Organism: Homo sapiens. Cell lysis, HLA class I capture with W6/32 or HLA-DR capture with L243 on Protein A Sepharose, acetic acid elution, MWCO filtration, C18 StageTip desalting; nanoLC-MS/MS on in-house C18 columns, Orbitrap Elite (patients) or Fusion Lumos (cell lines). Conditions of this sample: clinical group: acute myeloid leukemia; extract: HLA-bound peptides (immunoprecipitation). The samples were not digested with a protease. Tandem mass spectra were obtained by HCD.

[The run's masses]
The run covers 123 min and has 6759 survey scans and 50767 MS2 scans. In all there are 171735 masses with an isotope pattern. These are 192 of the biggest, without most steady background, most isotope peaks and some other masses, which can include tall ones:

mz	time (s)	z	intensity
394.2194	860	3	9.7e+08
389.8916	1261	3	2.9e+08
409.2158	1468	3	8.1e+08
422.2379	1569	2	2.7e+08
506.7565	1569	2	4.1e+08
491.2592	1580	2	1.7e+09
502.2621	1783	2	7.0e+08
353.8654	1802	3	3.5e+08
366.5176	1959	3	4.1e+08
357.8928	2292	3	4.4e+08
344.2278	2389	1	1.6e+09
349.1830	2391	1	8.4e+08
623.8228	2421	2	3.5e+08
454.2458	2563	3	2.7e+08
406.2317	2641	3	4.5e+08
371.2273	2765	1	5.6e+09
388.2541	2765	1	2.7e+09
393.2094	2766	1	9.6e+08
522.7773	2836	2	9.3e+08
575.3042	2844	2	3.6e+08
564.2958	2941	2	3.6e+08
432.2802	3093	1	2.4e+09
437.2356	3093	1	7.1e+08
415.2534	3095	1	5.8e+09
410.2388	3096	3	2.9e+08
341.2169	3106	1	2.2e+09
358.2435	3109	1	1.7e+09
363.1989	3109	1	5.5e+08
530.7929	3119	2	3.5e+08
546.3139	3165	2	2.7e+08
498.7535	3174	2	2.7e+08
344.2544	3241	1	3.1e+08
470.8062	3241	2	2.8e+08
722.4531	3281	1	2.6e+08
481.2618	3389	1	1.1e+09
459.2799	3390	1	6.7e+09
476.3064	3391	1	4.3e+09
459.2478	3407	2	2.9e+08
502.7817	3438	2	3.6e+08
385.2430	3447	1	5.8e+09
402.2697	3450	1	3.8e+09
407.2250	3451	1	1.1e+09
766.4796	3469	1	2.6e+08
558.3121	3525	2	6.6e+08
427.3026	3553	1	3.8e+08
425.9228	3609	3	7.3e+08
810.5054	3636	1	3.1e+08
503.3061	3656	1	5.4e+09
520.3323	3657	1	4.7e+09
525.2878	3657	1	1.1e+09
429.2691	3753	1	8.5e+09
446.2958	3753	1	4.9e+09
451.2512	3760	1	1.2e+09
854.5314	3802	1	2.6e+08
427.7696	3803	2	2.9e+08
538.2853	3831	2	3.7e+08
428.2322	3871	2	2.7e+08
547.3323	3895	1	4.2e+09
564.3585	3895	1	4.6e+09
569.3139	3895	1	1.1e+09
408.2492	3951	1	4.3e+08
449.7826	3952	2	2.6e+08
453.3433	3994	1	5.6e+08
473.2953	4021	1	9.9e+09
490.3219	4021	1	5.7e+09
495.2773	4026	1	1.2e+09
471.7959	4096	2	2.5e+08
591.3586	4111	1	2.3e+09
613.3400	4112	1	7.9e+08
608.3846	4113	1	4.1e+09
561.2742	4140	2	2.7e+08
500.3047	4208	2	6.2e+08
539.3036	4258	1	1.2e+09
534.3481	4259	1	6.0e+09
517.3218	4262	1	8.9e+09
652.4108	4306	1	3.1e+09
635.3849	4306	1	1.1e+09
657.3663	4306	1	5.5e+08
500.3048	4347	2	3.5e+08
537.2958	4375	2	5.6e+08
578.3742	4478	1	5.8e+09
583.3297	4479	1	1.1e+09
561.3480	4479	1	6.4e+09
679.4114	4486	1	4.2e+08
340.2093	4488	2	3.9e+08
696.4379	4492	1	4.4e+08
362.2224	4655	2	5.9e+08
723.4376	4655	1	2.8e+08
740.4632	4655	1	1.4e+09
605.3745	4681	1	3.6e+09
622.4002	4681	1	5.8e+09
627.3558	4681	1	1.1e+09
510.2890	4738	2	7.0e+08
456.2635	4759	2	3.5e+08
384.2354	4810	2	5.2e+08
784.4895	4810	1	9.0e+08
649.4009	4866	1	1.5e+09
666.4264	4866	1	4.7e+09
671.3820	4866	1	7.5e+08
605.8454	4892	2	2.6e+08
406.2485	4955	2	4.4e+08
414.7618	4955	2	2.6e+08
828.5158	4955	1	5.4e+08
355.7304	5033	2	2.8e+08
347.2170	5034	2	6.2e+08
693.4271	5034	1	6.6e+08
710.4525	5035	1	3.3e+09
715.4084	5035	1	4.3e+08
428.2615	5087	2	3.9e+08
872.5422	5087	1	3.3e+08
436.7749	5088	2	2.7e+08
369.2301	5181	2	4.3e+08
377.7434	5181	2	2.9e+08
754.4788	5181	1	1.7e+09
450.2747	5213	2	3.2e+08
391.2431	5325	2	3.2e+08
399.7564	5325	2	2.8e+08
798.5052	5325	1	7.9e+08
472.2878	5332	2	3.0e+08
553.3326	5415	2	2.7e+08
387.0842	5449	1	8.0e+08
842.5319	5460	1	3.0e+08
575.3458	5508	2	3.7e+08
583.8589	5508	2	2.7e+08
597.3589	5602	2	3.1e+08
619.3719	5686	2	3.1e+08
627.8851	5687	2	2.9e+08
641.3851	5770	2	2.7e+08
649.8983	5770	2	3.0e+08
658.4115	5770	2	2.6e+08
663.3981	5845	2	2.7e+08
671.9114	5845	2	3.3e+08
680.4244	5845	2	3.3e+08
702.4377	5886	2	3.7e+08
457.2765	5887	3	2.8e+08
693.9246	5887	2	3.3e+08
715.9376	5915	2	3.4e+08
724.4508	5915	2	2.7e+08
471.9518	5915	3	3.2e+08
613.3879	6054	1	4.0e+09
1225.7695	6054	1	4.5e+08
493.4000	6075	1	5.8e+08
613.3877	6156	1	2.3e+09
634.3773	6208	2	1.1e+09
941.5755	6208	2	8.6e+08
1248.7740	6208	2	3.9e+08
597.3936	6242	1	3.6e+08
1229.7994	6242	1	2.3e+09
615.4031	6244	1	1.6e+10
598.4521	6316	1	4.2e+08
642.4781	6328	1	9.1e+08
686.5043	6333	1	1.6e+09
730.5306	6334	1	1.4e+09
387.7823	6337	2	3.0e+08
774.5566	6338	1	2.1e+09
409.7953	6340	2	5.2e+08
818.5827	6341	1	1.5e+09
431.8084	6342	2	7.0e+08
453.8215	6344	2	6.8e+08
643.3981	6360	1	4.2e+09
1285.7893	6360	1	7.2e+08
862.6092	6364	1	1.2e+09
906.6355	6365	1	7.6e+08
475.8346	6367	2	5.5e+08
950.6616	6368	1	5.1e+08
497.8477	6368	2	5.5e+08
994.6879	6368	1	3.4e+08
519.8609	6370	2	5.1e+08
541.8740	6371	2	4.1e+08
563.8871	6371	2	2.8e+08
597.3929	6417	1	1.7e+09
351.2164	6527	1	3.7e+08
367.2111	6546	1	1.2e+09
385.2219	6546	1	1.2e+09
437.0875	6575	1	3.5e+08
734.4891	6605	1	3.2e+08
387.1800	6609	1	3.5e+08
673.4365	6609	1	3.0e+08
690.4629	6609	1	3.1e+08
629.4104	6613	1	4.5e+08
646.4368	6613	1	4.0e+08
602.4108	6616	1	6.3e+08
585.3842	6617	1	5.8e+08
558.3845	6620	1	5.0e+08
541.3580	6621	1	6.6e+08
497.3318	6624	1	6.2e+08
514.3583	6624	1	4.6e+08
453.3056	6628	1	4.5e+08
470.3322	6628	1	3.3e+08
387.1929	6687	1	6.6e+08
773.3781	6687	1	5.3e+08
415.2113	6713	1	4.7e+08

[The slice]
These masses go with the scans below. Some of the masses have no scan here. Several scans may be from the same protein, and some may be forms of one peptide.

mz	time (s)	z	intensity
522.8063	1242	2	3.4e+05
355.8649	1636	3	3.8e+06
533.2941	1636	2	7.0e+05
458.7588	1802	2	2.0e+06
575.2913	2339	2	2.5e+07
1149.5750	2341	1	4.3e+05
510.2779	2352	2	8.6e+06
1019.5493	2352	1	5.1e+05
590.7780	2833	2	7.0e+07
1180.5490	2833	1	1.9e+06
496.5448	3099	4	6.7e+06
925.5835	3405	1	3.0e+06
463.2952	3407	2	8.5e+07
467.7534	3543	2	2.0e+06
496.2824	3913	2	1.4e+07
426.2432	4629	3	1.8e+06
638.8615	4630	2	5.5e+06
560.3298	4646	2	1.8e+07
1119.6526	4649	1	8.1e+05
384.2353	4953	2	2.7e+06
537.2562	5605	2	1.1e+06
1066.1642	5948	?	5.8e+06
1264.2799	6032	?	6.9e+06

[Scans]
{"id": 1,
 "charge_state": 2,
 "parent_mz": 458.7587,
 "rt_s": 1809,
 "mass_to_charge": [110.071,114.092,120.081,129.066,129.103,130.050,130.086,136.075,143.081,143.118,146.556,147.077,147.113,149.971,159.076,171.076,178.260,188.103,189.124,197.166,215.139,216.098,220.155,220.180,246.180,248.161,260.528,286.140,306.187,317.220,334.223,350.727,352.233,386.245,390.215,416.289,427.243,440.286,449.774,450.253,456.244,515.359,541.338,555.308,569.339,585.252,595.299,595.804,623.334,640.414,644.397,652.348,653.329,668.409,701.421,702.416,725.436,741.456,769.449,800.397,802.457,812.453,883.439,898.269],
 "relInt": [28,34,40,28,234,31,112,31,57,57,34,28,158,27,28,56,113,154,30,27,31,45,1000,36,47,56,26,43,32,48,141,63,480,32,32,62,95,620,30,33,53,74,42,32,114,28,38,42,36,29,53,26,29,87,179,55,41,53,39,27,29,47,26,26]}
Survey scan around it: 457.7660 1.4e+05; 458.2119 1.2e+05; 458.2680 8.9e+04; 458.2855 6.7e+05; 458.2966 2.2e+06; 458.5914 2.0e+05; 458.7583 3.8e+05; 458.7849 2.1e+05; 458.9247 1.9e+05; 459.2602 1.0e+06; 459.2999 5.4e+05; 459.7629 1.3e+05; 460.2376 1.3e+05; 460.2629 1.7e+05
Explained peaks: {"y_1-H2O": 129.103, "y_7": 701.421, "y_1": 147.113, "a_2": 188.103, "y_1-NH3": 130.086, "y_5": 515.359, "y_4": 416.289, "y_6": 644.397, "y_3": 317.220, "y_2": 246.180, "b_2": 216.098, "precursor-NH3(2+)": 450.253, "y_8": 802.457, "b_7-H2O": 653.329}
Peptide call: NTGEVVAVK [0.99]

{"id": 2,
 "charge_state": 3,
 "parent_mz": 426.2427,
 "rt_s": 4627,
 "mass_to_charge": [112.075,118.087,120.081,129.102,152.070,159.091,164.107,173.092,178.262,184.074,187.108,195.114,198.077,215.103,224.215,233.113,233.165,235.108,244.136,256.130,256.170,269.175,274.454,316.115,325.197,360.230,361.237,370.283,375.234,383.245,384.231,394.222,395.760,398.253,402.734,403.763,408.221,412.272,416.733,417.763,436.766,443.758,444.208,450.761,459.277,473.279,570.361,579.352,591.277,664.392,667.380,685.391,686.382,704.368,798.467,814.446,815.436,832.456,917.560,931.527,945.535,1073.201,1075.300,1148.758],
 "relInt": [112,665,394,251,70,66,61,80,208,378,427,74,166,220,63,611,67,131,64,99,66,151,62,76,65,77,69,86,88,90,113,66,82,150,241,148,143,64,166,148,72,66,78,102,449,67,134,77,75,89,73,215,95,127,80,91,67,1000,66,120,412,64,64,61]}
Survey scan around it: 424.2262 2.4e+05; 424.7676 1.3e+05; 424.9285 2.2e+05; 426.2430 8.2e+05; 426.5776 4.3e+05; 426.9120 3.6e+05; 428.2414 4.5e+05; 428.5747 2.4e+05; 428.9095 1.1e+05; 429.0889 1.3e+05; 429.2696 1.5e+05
Explained peaks: {"b_7": 832.456, "y_1": 118.087, "y_2": 233.113, "b_8": 945.535, "F immonium": 120.081, "y_2-H2O": 215.103, "b_6": 685.391, "b_7(2+)": 416.733, "b_7-NH3(2+)": 408.221, "b_5": 570.361, "b_7-H2O": 814.446, "b_3": 370.283, "int KAED": 444.208, "int FIV": 360.230, "int AED": 316.115, "b_6-H2O": 667.380, "b_7-NH3": 815.436, "b_8(2+)": 473.279}
Peptide call: KLKAEDFIVDV [0.99]

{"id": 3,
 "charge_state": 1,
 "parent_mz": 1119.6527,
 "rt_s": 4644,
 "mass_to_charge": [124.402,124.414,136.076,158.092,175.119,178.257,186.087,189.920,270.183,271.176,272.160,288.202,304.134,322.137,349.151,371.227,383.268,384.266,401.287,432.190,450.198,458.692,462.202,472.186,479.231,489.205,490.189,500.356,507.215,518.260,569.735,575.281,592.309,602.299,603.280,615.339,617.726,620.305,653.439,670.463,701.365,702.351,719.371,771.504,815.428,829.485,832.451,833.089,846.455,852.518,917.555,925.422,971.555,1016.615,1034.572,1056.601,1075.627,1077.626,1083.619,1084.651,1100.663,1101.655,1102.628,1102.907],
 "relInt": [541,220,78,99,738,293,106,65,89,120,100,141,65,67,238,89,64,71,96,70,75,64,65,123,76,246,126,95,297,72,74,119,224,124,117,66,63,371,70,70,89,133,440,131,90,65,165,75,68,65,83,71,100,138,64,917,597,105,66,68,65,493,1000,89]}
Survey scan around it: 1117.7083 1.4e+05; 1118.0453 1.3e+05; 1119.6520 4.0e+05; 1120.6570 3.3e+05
Explained peaks: {"precursor-NH3": 1102.628, "y_1": 175.119, "precursor-H2O": 1101.655, "b_7": 719.371, "b_6": 620.305, "b_5": 507.215, "b_5-H2O": 489.205, "b_3": 349.151, "a_6": 592.309, "b_8": 832.451, "y_2": 288.202, "b_7-NH3": 702.351, "y_7": 771.504, "b_5-NH3": 490.189, "b_6-H2O": 602.299, "b_6-NH3": 603.280, "b_2": 186.087, "int TGI": 272.160, "a_2": 158.092, "y_3": 401.287, "y_4": 500.356, "b_8-NH3": 815.428, "int TGIV": 371.227, "b_7-H2O": 701.365, "int GIV": 270.183, "y_8-NH3": 917.555, "Y immonium": 136.076, "b_4": 450.198, "y_6": 670.463, "y_6-NH3": 653.439, "int YTG": 322.137, "int GIVL": 383.268}
Peptide call: NAYTGIVLLR [0.99]

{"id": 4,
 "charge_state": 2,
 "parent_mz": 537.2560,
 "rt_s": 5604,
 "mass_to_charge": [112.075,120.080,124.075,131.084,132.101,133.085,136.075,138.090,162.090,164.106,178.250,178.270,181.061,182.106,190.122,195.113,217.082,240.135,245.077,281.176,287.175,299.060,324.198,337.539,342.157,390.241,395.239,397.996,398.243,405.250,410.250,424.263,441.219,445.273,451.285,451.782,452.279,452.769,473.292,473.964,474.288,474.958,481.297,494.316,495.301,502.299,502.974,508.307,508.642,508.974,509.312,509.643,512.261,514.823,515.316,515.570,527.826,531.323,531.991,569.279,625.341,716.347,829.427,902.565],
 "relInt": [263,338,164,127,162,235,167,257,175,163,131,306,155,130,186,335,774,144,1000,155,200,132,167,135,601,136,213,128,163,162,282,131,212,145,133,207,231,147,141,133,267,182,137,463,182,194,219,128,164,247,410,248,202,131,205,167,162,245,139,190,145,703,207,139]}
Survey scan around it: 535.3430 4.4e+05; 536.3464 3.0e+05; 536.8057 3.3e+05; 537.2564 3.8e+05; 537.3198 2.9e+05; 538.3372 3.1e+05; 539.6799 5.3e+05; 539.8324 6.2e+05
Explained peaks: {"b_2": 245.077, "a_2": 217.082, "y_5": 716.347, "y_2": 342.157, "F immonium": 120.080, "y_3": 441.219, "y_6": 829.427, "int FQVH": 512.261, "y_4": 569.279}
Peptide call: DEIFQVHW [0.98]

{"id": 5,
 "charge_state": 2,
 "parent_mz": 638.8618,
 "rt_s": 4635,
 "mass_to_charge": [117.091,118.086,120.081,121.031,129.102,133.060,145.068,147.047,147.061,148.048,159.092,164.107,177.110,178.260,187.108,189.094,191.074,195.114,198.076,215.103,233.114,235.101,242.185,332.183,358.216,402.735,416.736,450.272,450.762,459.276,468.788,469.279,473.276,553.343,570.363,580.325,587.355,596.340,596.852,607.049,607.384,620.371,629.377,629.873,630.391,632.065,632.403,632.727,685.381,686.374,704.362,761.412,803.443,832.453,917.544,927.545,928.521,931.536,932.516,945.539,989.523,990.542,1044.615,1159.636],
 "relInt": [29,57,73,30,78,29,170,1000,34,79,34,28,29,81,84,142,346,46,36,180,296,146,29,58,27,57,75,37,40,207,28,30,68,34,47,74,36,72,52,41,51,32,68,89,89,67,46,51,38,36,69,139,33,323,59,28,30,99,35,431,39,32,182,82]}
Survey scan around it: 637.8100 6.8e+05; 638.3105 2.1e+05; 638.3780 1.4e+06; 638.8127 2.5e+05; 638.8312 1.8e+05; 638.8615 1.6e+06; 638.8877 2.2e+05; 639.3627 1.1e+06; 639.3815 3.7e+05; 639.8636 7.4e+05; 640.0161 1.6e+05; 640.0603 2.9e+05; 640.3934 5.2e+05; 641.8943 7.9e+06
Same neutral mass as scan 2, in a different charge state and at about the same time. The peaks in common include scan 2's b_5, b_6, b_7, b_7(2+), b_8, b_8(2+), y_1 and y_2.
Explained peaks: {"b_8": 945.539, "b_7": 832.453, "y_2": 233.114, "b_9": 1044.615, "y_2-H2O": 215.103, "b_10": 1159.636, "b_7(2+)": 416.736, "b_10(2+)": 580.325, "F immonium": 120.081, "b_8(2+)": 473.276, "a_8": 917.544, "y_3": 332.183, "y_1": 118.086, "b_5": 570.363, "b_6": 685.381, "b_5-NH3": 553.343, "b_8-NH3": 928.521, "b_2": 242.185, "b_8-H2O": 927.545}
Peptide call: KLKAEDFIVDV [0.99]

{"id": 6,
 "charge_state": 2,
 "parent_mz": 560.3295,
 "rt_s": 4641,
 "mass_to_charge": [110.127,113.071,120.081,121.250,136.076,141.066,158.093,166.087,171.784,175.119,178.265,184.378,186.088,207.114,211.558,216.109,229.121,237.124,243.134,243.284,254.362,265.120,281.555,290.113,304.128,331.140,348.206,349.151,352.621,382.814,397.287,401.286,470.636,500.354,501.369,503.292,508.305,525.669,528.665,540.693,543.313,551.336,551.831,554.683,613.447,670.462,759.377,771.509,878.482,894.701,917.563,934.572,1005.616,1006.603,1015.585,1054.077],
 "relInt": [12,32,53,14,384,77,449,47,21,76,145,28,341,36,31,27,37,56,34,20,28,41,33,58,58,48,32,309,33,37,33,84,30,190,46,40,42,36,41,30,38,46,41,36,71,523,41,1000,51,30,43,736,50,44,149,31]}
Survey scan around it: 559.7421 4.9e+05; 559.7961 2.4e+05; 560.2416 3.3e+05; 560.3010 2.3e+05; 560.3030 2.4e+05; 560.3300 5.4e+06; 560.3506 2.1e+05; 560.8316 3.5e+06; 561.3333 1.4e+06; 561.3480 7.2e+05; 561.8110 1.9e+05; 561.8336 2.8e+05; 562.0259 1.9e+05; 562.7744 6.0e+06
The same neutral mass as scan 3, at another charge and at about the same time. Shared peaks include that scan's b_2, b_3, y_1, y_3, y_4, y_6 and y_7.
Explained peaks: {"y_7": 771.509, "y_8": 934.572, "y_6": 670.462, "a_2": 158.093, "Y immonium": 136.076, "b_2": 186.088, "b_3": 349.151, "y_4": 500.354, "y_3": 401.286, "y_1": 175.119, "int YT-CO": 237.124, "y_9": 1005.616, "b_3-H2O": 331.140, "int YT": 265.120}
Peptide call: NAYTGIVLLR [0.99]

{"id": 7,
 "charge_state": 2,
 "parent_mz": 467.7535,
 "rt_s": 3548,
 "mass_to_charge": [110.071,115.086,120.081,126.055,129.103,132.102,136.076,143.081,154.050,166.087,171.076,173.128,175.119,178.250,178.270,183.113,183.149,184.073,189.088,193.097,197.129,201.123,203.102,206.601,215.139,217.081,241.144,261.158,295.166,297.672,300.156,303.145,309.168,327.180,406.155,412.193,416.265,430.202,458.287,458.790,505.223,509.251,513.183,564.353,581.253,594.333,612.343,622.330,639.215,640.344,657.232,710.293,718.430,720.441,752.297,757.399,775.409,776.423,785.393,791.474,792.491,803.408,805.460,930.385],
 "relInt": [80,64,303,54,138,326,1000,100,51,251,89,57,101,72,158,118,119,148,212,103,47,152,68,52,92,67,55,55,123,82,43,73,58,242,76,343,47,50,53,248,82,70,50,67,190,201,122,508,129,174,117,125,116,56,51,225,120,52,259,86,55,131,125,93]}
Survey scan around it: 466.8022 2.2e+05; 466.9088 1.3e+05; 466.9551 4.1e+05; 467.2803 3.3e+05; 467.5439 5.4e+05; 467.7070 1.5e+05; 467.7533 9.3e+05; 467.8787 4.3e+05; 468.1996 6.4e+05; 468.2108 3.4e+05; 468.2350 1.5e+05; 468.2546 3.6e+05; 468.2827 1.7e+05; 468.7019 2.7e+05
Explained peaks: {"Y immonium": 136.076, "b_6-H2O": 622.330, "b_4-H2O": 412.193, "y_1": 132.102, "b_7-H2O": 785.393, "a_2": 189.088, "b_6": 640.344, "b_7": 803.408, "y_7": 805.460, "y_2": 295.166, "a_7": 775.409, "y_6": 718.430, "b_5-H2O": 509.251, "b_2": 217.081, "b_4-H2O(2+)": 206.601, "b_4": 430.202}
Peptide call: ESGRPLYL [0.98]

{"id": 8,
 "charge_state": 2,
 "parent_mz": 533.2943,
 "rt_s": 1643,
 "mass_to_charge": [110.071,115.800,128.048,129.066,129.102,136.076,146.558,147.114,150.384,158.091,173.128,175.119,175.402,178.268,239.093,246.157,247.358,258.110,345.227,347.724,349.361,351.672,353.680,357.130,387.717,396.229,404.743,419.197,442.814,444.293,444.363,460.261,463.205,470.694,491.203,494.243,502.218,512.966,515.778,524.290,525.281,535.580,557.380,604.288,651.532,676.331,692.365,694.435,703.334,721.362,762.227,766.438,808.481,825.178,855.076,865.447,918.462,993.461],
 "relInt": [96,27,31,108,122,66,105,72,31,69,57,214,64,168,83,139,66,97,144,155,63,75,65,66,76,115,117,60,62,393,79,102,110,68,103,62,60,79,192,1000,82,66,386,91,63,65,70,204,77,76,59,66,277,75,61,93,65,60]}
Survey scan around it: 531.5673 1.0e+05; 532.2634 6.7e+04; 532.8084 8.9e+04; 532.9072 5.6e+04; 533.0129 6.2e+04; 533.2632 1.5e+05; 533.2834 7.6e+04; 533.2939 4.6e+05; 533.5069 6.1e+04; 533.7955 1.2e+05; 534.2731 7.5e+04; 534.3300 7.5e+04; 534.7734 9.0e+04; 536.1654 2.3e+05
Explained peaks: {"precursor-H2O(2+)": 524.290, "y_4": 444.293, "y_5": 557.380, "y_7": 808.481, "y_1": 175.119, "y_6": 694.435, "y_6(2+)": 347.724, "y_3": 345.227, "y_2": 246.157, "y_7(2+)": 404.743, "y_7-NH3(2+)": 396.229, "b_4-H2O": 491.203, "y_8-NH3(2+)": 460.261, "b_2": 258.110, "H immonium": 110.071, "b_5-H2O": 604.288, "b_6": 721.362, "y_1-NH3": 158.091}
Peptide call: EQNHLVVAR [0.99]

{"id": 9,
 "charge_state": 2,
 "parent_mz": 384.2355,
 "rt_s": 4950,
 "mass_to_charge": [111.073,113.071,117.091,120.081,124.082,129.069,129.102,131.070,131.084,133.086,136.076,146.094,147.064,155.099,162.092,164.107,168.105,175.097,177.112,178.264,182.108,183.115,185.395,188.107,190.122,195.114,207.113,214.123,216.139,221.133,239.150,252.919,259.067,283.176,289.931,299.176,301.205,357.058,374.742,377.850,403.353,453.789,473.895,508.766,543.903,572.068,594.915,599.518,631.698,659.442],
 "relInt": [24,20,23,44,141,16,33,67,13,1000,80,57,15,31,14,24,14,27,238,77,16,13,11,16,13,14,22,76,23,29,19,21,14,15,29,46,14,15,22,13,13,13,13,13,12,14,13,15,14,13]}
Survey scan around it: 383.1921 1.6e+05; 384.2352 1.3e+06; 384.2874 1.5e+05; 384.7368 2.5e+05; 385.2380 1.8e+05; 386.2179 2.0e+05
Explained peaks: none
Peptide call: no peptide assigned

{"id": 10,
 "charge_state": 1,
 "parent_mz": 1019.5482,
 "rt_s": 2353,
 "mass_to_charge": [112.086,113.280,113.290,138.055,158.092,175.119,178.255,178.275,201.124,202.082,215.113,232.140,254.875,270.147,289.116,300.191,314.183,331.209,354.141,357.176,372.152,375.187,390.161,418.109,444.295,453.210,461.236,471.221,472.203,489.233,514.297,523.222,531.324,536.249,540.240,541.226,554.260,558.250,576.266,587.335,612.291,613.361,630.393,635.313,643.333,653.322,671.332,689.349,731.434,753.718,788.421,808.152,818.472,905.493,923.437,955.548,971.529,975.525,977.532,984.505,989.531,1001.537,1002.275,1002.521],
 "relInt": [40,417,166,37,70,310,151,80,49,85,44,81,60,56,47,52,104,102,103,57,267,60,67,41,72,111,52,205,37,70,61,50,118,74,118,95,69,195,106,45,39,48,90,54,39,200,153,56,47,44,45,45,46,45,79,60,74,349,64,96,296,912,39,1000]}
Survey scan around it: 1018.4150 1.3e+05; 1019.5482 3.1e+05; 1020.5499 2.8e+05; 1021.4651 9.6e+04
Explained peaks: {"precursor-NH3": 1002.521, "precursor-H2O": 1001.537, "y_1": 175.119, "b_5-H2O": 471.221, "b_6-H2O": 558.250, "b_7-H2O": 671.332, "y_5": 531.324, "b_6": 576.266, "y_3": 331.209, "y_6": 630.393, "b_2": 202.082, "y_2": 232.140, "y_4": 444.295, "b_5": 489.233, "b_4": 390.161, "y_5-NH3": 514.297, "int SSTV": 375.187, "b_7": 689.349, "a_5": 461.236, "int VSI": 300.191, "int TV": 201.124, "y_6-NH3": 613.361, "b_3": 289.116, "y_7": 731.434, "y_8": 818.472, "b_8": 788.421, "y_9": 905.493, "R-NH3 immonium": 112.086, "b_5-NH3": 472.203}
Peptide call: NSSTVSIVGR [0.99]

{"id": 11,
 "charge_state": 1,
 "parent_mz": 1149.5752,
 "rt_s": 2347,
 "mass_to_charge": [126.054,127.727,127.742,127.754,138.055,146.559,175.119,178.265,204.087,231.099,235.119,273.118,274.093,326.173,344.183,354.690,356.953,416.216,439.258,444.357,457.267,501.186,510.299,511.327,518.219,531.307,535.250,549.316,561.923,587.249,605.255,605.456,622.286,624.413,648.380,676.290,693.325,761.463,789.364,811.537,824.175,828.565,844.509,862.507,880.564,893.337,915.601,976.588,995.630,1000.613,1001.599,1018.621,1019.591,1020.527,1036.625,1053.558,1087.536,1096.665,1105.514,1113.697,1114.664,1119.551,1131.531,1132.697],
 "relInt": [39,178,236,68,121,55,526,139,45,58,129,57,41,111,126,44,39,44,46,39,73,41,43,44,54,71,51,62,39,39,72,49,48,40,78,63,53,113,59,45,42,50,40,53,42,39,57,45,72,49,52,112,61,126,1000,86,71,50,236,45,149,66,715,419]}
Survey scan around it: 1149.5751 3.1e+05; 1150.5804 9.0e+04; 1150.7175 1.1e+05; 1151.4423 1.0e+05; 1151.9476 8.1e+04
Explained peaks: {"y_1": 175.119, "y_10": 1020.527, "b_3": 344.183, "b_4": 457.267, "y_6-NH3": 605.255, "y_7-NH3": 676.290, "b_2": 231.099, "y_5-NH3": 518.219, "y_7": 693.325, "y_5": 535.250, "y_6": 622.286, "b_5-H2O": 510.299}
Peptide call: ETILASSGTDR [0.99]

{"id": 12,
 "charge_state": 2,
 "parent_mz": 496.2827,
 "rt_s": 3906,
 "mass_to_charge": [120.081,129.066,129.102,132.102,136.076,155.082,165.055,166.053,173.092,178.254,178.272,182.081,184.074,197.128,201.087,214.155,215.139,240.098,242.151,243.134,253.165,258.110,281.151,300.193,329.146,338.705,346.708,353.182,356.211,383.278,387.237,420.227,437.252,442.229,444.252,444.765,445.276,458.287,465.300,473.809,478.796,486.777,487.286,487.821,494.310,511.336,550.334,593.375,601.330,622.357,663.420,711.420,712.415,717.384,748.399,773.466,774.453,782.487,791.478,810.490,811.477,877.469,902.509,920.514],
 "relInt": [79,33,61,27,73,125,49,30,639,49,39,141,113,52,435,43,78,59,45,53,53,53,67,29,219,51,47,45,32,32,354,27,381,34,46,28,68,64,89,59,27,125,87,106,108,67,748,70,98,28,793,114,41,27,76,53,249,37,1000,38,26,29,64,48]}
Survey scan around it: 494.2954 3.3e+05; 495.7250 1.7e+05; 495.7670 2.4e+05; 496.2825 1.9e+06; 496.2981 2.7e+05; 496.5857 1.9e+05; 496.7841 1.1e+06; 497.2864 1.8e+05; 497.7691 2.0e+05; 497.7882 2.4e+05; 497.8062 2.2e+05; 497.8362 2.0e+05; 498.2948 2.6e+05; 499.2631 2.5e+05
Explained peaks: {"y_6": 791.478, "y_5": 663.420, "y_4": 550.334, "a_2": 173.092, "b_2": 201.087, "y_3": 437.252, "y_6-NH3": 774.453, "b_3": 329.146, "y_1": 182.081, "b_6": 711.420, "Y immonium": 136.076, "int QLIR": 511.336, "y_2": 281.151, "y_7-H2O": 902.509, "int EQ-H2O": 240.098, "int EQ": 258.110, "y_7": 920.514, "int QL": 242.151, "int QL-CO": 214.155, "b_7": 810.490, "a_7": 782.487, "b_4": 442.229, "int LIR": 383.278, "b_6(2+)": 356.211, "y_3-NH3": 420.227}
Peptide call: AEQLIRVY [0.99]

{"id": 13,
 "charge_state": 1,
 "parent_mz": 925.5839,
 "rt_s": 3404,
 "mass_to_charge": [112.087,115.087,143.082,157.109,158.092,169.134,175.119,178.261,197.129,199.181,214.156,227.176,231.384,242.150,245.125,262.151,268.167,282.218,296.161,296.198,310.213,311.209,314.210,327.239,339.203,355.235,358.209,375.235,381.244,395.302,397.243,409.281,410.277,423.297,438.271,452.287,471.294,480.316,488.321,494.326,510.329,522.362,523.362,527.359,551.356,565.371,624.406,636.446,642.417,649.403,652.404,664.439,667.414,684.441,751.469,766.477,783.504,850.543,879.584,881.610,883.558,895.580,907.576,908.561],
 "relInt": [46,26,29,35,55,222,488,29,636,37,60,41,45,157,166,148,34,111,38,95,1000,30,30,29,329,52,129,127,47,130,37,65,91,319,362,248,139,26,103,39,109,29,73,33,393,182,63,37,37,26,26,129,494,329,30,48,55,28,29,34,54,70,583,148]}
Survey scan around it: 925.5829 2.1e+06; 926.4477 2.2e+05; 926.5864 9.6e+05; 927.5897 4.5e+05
Explained peaks: {"int PVI": 310.213, "int VP": 197.129, "precursor-H2O": 907.576, "y_6-NH3": 667.414, "y_1": 175.119, "b_6": 551.356, "b_5": 438.271, "b_4": 339.203, "y_6": 684.441, "int PVII": 423.297, "int VP-CO": 169.134, "b_3": 242.150, "y_2": 262.151, "precursor-NH3": 908.561, "y_4-NH3": 471.294, "b_7": 664.439, "y_3": 375.235, "int PVIIS": 510.329, "y_4": 488.321, "int VPV": 296.198, "a_5": 410.277, "a_6": 523.362, "int VPVI": 409.281, "a_3": 214.156, "y_7": 783.504, "y_7-NH3": 766.477, "R-NH3 immonium": 112.087, "int II": 227.176, "int II-CO": 199.181, "a_7": 636.446, "y_1-H2O": 157.109, "int AVP": 268.167, "b_8": 751.469, "int IIS": 314.210, "a_4": 311.209, "b_2": 143.082, "a_2": 115.087}
Peptide call: AAVPVIISR [0.99]

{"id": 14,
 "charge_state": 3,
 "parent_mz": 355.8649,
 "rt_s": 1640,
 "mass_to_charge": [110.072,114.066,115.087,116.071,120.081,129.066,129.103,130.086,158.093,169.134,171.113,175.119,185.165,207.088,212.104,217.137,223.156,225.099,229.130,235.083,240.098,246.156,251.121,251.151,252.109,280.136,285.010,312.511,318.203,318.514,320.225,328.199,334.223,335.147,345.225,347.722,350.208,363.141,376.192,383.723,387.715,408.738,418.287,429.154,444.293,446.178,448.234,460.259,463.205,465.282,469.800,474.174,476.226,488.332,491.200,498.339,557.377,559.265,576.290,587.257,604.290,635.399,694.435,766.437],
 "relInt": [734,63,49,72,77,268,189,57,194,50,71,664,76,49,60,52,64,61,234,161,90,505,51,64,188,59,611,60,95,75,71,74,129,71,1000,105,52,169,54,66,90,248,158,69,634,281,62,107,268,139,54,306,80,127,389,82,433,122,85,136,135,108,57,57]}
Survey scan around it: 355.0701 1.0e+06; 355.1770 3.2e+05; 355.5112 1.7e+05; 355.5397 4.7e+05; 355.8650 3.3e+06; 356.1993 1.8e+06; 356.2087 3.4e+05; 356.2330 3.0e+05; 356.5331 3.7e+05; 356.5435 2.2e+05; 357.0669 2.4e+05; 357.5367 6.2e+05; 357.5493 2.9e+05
Same neutral mass as scan 8, in a different charge state and at about the same time. Recurring here: scan 8's y_1, y_2, y_3, y_4, y_5, y_6 and y_6(2+).
Explained peaks: {"y_3": 345.225, "H immonium": 110.072, "y_1": 175.119, "y_4": 444.293, "y_2": 246.156, "y_5": 557.377, "b_4-H2O": 491.200, "y_2-NH3": 229.130, "y_1-NH3": 158.093, "int NH": 252.109, "b_5-H2O": 604.290, "y_8-NH3(2+)": 460.259, "y_6(2+)": 347.722, "b_2-H2O": 240.098, "y_3-NH3": 328.199, "int VA": 171.113, "int HL-CO": 223.156, "int HL": 251.151, "y_6": 694.435}
Peptide call: EQNHLVVAR [0.99]

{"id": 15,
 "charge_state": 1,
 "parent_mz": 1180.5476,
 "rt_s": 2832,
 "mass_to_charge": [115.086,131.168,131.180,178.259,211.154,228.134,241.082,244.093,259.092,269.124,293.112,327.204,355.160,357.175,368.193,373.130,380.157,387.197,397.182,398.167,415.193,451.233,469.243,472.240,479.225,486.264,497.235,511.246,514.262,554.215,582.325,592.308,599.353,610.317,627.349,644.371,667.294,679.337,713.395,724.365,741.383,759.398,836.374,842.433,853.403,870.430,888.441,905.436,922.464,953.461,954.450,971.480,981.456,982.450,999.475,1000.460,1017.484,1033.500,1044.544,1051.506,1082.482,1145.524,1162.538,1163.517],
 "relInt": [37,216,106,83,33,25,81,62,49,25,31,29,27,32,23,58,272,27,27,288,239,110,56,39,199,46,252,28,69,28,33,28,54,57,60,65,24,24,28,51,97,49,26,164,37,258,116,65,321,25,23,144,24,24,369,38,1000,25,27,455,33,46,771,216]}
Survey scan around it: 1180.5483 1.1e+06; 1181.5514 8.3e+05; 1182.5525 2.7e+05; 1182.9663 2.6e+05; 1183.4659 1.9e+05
Explained peaks: {"precursor-H2O": 1162.538, "y_8": 1051.506, "b_8": 999.475, "y_7": 922.464, "b_7": 870.430, "b_4-NH3": 497.235, "b_3": 415.193, "precursor-NH3": 1163.517, "a_7": 842.433, "a_8": 971.480, "b_6": 741.383, "b_4": 514.262, "y_7-NH3": 905.436, "int NE": 244.093, "b_5": 627.349, "b_5-NH3": 610.317, "a_5": 599.353, "b_6-NH3": 724.365, "b_2": 259.092, "a_4": 486.264, "b_7-NH3": 853.403, "int INE": 357.175, "y_2-H2O": 293.112, "int VIN": 327.204, "a_6": 713.395, "y_4": 554.215, "a_3": 387.197, "int IN": 228.134, "y_8-H2O": 1033.500, "b_8-NH3": 982.450, "y_5": 667.294, "b_8-H2O": 981.456}
Peptide call: EERVINEEY [0.99]

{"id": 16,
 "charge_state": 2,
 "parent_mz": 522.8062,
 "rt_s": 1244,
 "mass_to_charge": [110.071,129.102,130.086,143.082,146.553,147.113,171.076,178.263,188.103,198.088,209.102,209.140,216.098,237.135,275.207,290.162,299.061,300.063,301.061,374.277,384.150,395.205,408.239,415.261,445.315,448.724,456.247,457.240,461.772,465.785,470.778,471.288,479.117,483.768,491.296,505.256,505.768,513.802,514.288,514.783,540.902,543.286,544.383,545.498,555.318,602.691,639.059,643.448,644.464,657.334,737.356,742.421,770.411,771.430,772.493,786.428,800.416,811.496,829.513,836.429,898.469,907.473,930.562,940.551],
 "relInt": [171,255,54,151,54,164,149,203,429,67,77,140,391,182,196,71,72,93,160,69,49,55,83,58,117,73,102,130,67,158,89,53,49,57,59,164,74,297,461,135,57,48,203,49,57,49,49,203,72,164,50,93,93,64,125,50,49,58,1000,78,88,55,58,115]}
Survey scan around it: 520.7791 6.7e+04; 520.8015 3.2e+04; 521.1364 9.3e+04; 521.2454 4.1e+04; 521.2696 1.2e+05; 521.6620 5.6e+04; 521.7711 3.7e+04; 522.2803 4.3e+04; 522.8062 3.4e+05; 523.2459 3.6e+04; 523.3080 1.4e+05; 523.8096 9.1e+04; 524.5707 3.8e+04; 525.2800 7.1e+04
Against scan 1, the neutral mass is about 128.10 Da heavier. Shared peaks include scan 1's b_2 and y_1. Moved by the same mass: scan 1's y_2 to 374.277 (y_3 here), y_3 to 445.315 (y_4 here), y_4 to 544.383 (y_5 here), y_5 to 643.448 (y_6 here), y_6 to 772.493 (y_7 here).
Explained peaks: {"y_8": 829.513, "precursor-NH3(2+)": 514.288, "a_2": 188.103, "b_2": 216.098, "precursor-H2O(2+)": 513.802, "y_1-H2O": 129.102, "y_6": 643.448, "y_5": 544.383, "y_2": 275.207, "y_1": 147.113, "y_9(2+)": 465.785, "y_7": 772.493, "y_4": 445.315, "b_8": 770.411, "y_3": 374.277, "b_2-H2O": 198.088, "y_8-H2O": 811.496, "y_9": 930.562, "y_8(2+)": 415.261, "y_1-NH3": 130.086, "b_4-H2O": 384.150}
Peptide call: NTGEVVAVKK [0.99]

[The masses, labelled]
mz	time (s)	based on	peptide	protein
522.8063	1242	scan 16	NTGEVVAVKK	JAK2
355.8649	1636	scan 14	EQNHLVVAR	RBBP7
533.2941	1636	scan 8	EQNHLVVAR	RBBP7
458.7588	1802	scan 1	NTGEVVAVK	JAK2
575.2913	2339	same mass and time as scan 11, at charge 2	ETILASSGTDR	RBBP7 (or a close relative)
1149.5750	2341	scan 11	ETILASSGTDR	RBBP7 (or a close relative)
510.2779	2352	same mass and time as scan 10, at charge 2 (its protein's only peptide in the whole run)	NSSTVSIVGR	DMXL2 (rests on one peptide)
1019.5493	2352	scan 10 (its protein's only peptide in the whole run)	NSSTVSIVGR	DMXL2 (rests on one peptide)
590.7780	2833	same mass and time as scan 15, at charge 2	EERVINEEY	RBBP7 (or a close relative)
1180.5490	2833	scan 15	EERVINEEY	RBBP7 (or a close relative)
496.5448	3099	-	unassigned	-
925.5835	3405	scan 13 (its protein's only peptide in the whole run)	AAVPVIISR	DRAP1 (rests on one peptide)
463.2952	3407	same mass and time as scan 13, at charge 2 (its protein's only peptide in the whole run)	AAVPVIISR	DRAP1 (rests on one peptide)
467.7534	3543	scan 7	ESGRPLYL	TEP1
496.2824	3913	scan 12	AEQLIRVY	SAMHD1
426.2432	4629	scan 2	KLKAEDFIVDV	SAMHD1
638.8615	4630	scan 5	KLKAEDFIVDV	SAMHD1
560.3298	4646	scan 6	NAYTGIVLLR	POP5
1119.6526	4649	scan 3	NAYTGIVLLR	POP5
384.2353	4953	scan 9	unassigned	-
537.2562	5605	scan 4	DEIFQVHW	RBBP7
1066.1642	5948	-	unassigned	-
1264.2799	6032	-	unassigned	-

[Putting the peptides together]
- Scans 1 and 16: 2 peptides of Tyrosine-protein kinase JAK2 (JAK2, O60674). These scans cover residues 874-883 of its 1132 residues.
- Scans 2, 5 and 12: 2 peptides of Deoxynucleoside triphosphate triphosphohydrolase SAMHD1 (SAMHD1, Q9Y3Z3). These scans cover residues 492-502 and 546-553 of its 626 residues.
- Scans 4, 8, 11, 14 and 15: 4 peptides of Histone-binding protein RBBP7 (RBBP7, Q16576). These scans cover residues 12-20, 74-82, 317-324 and 329-339 of its 425 residues. 2 of the peptides could also come from a close relative.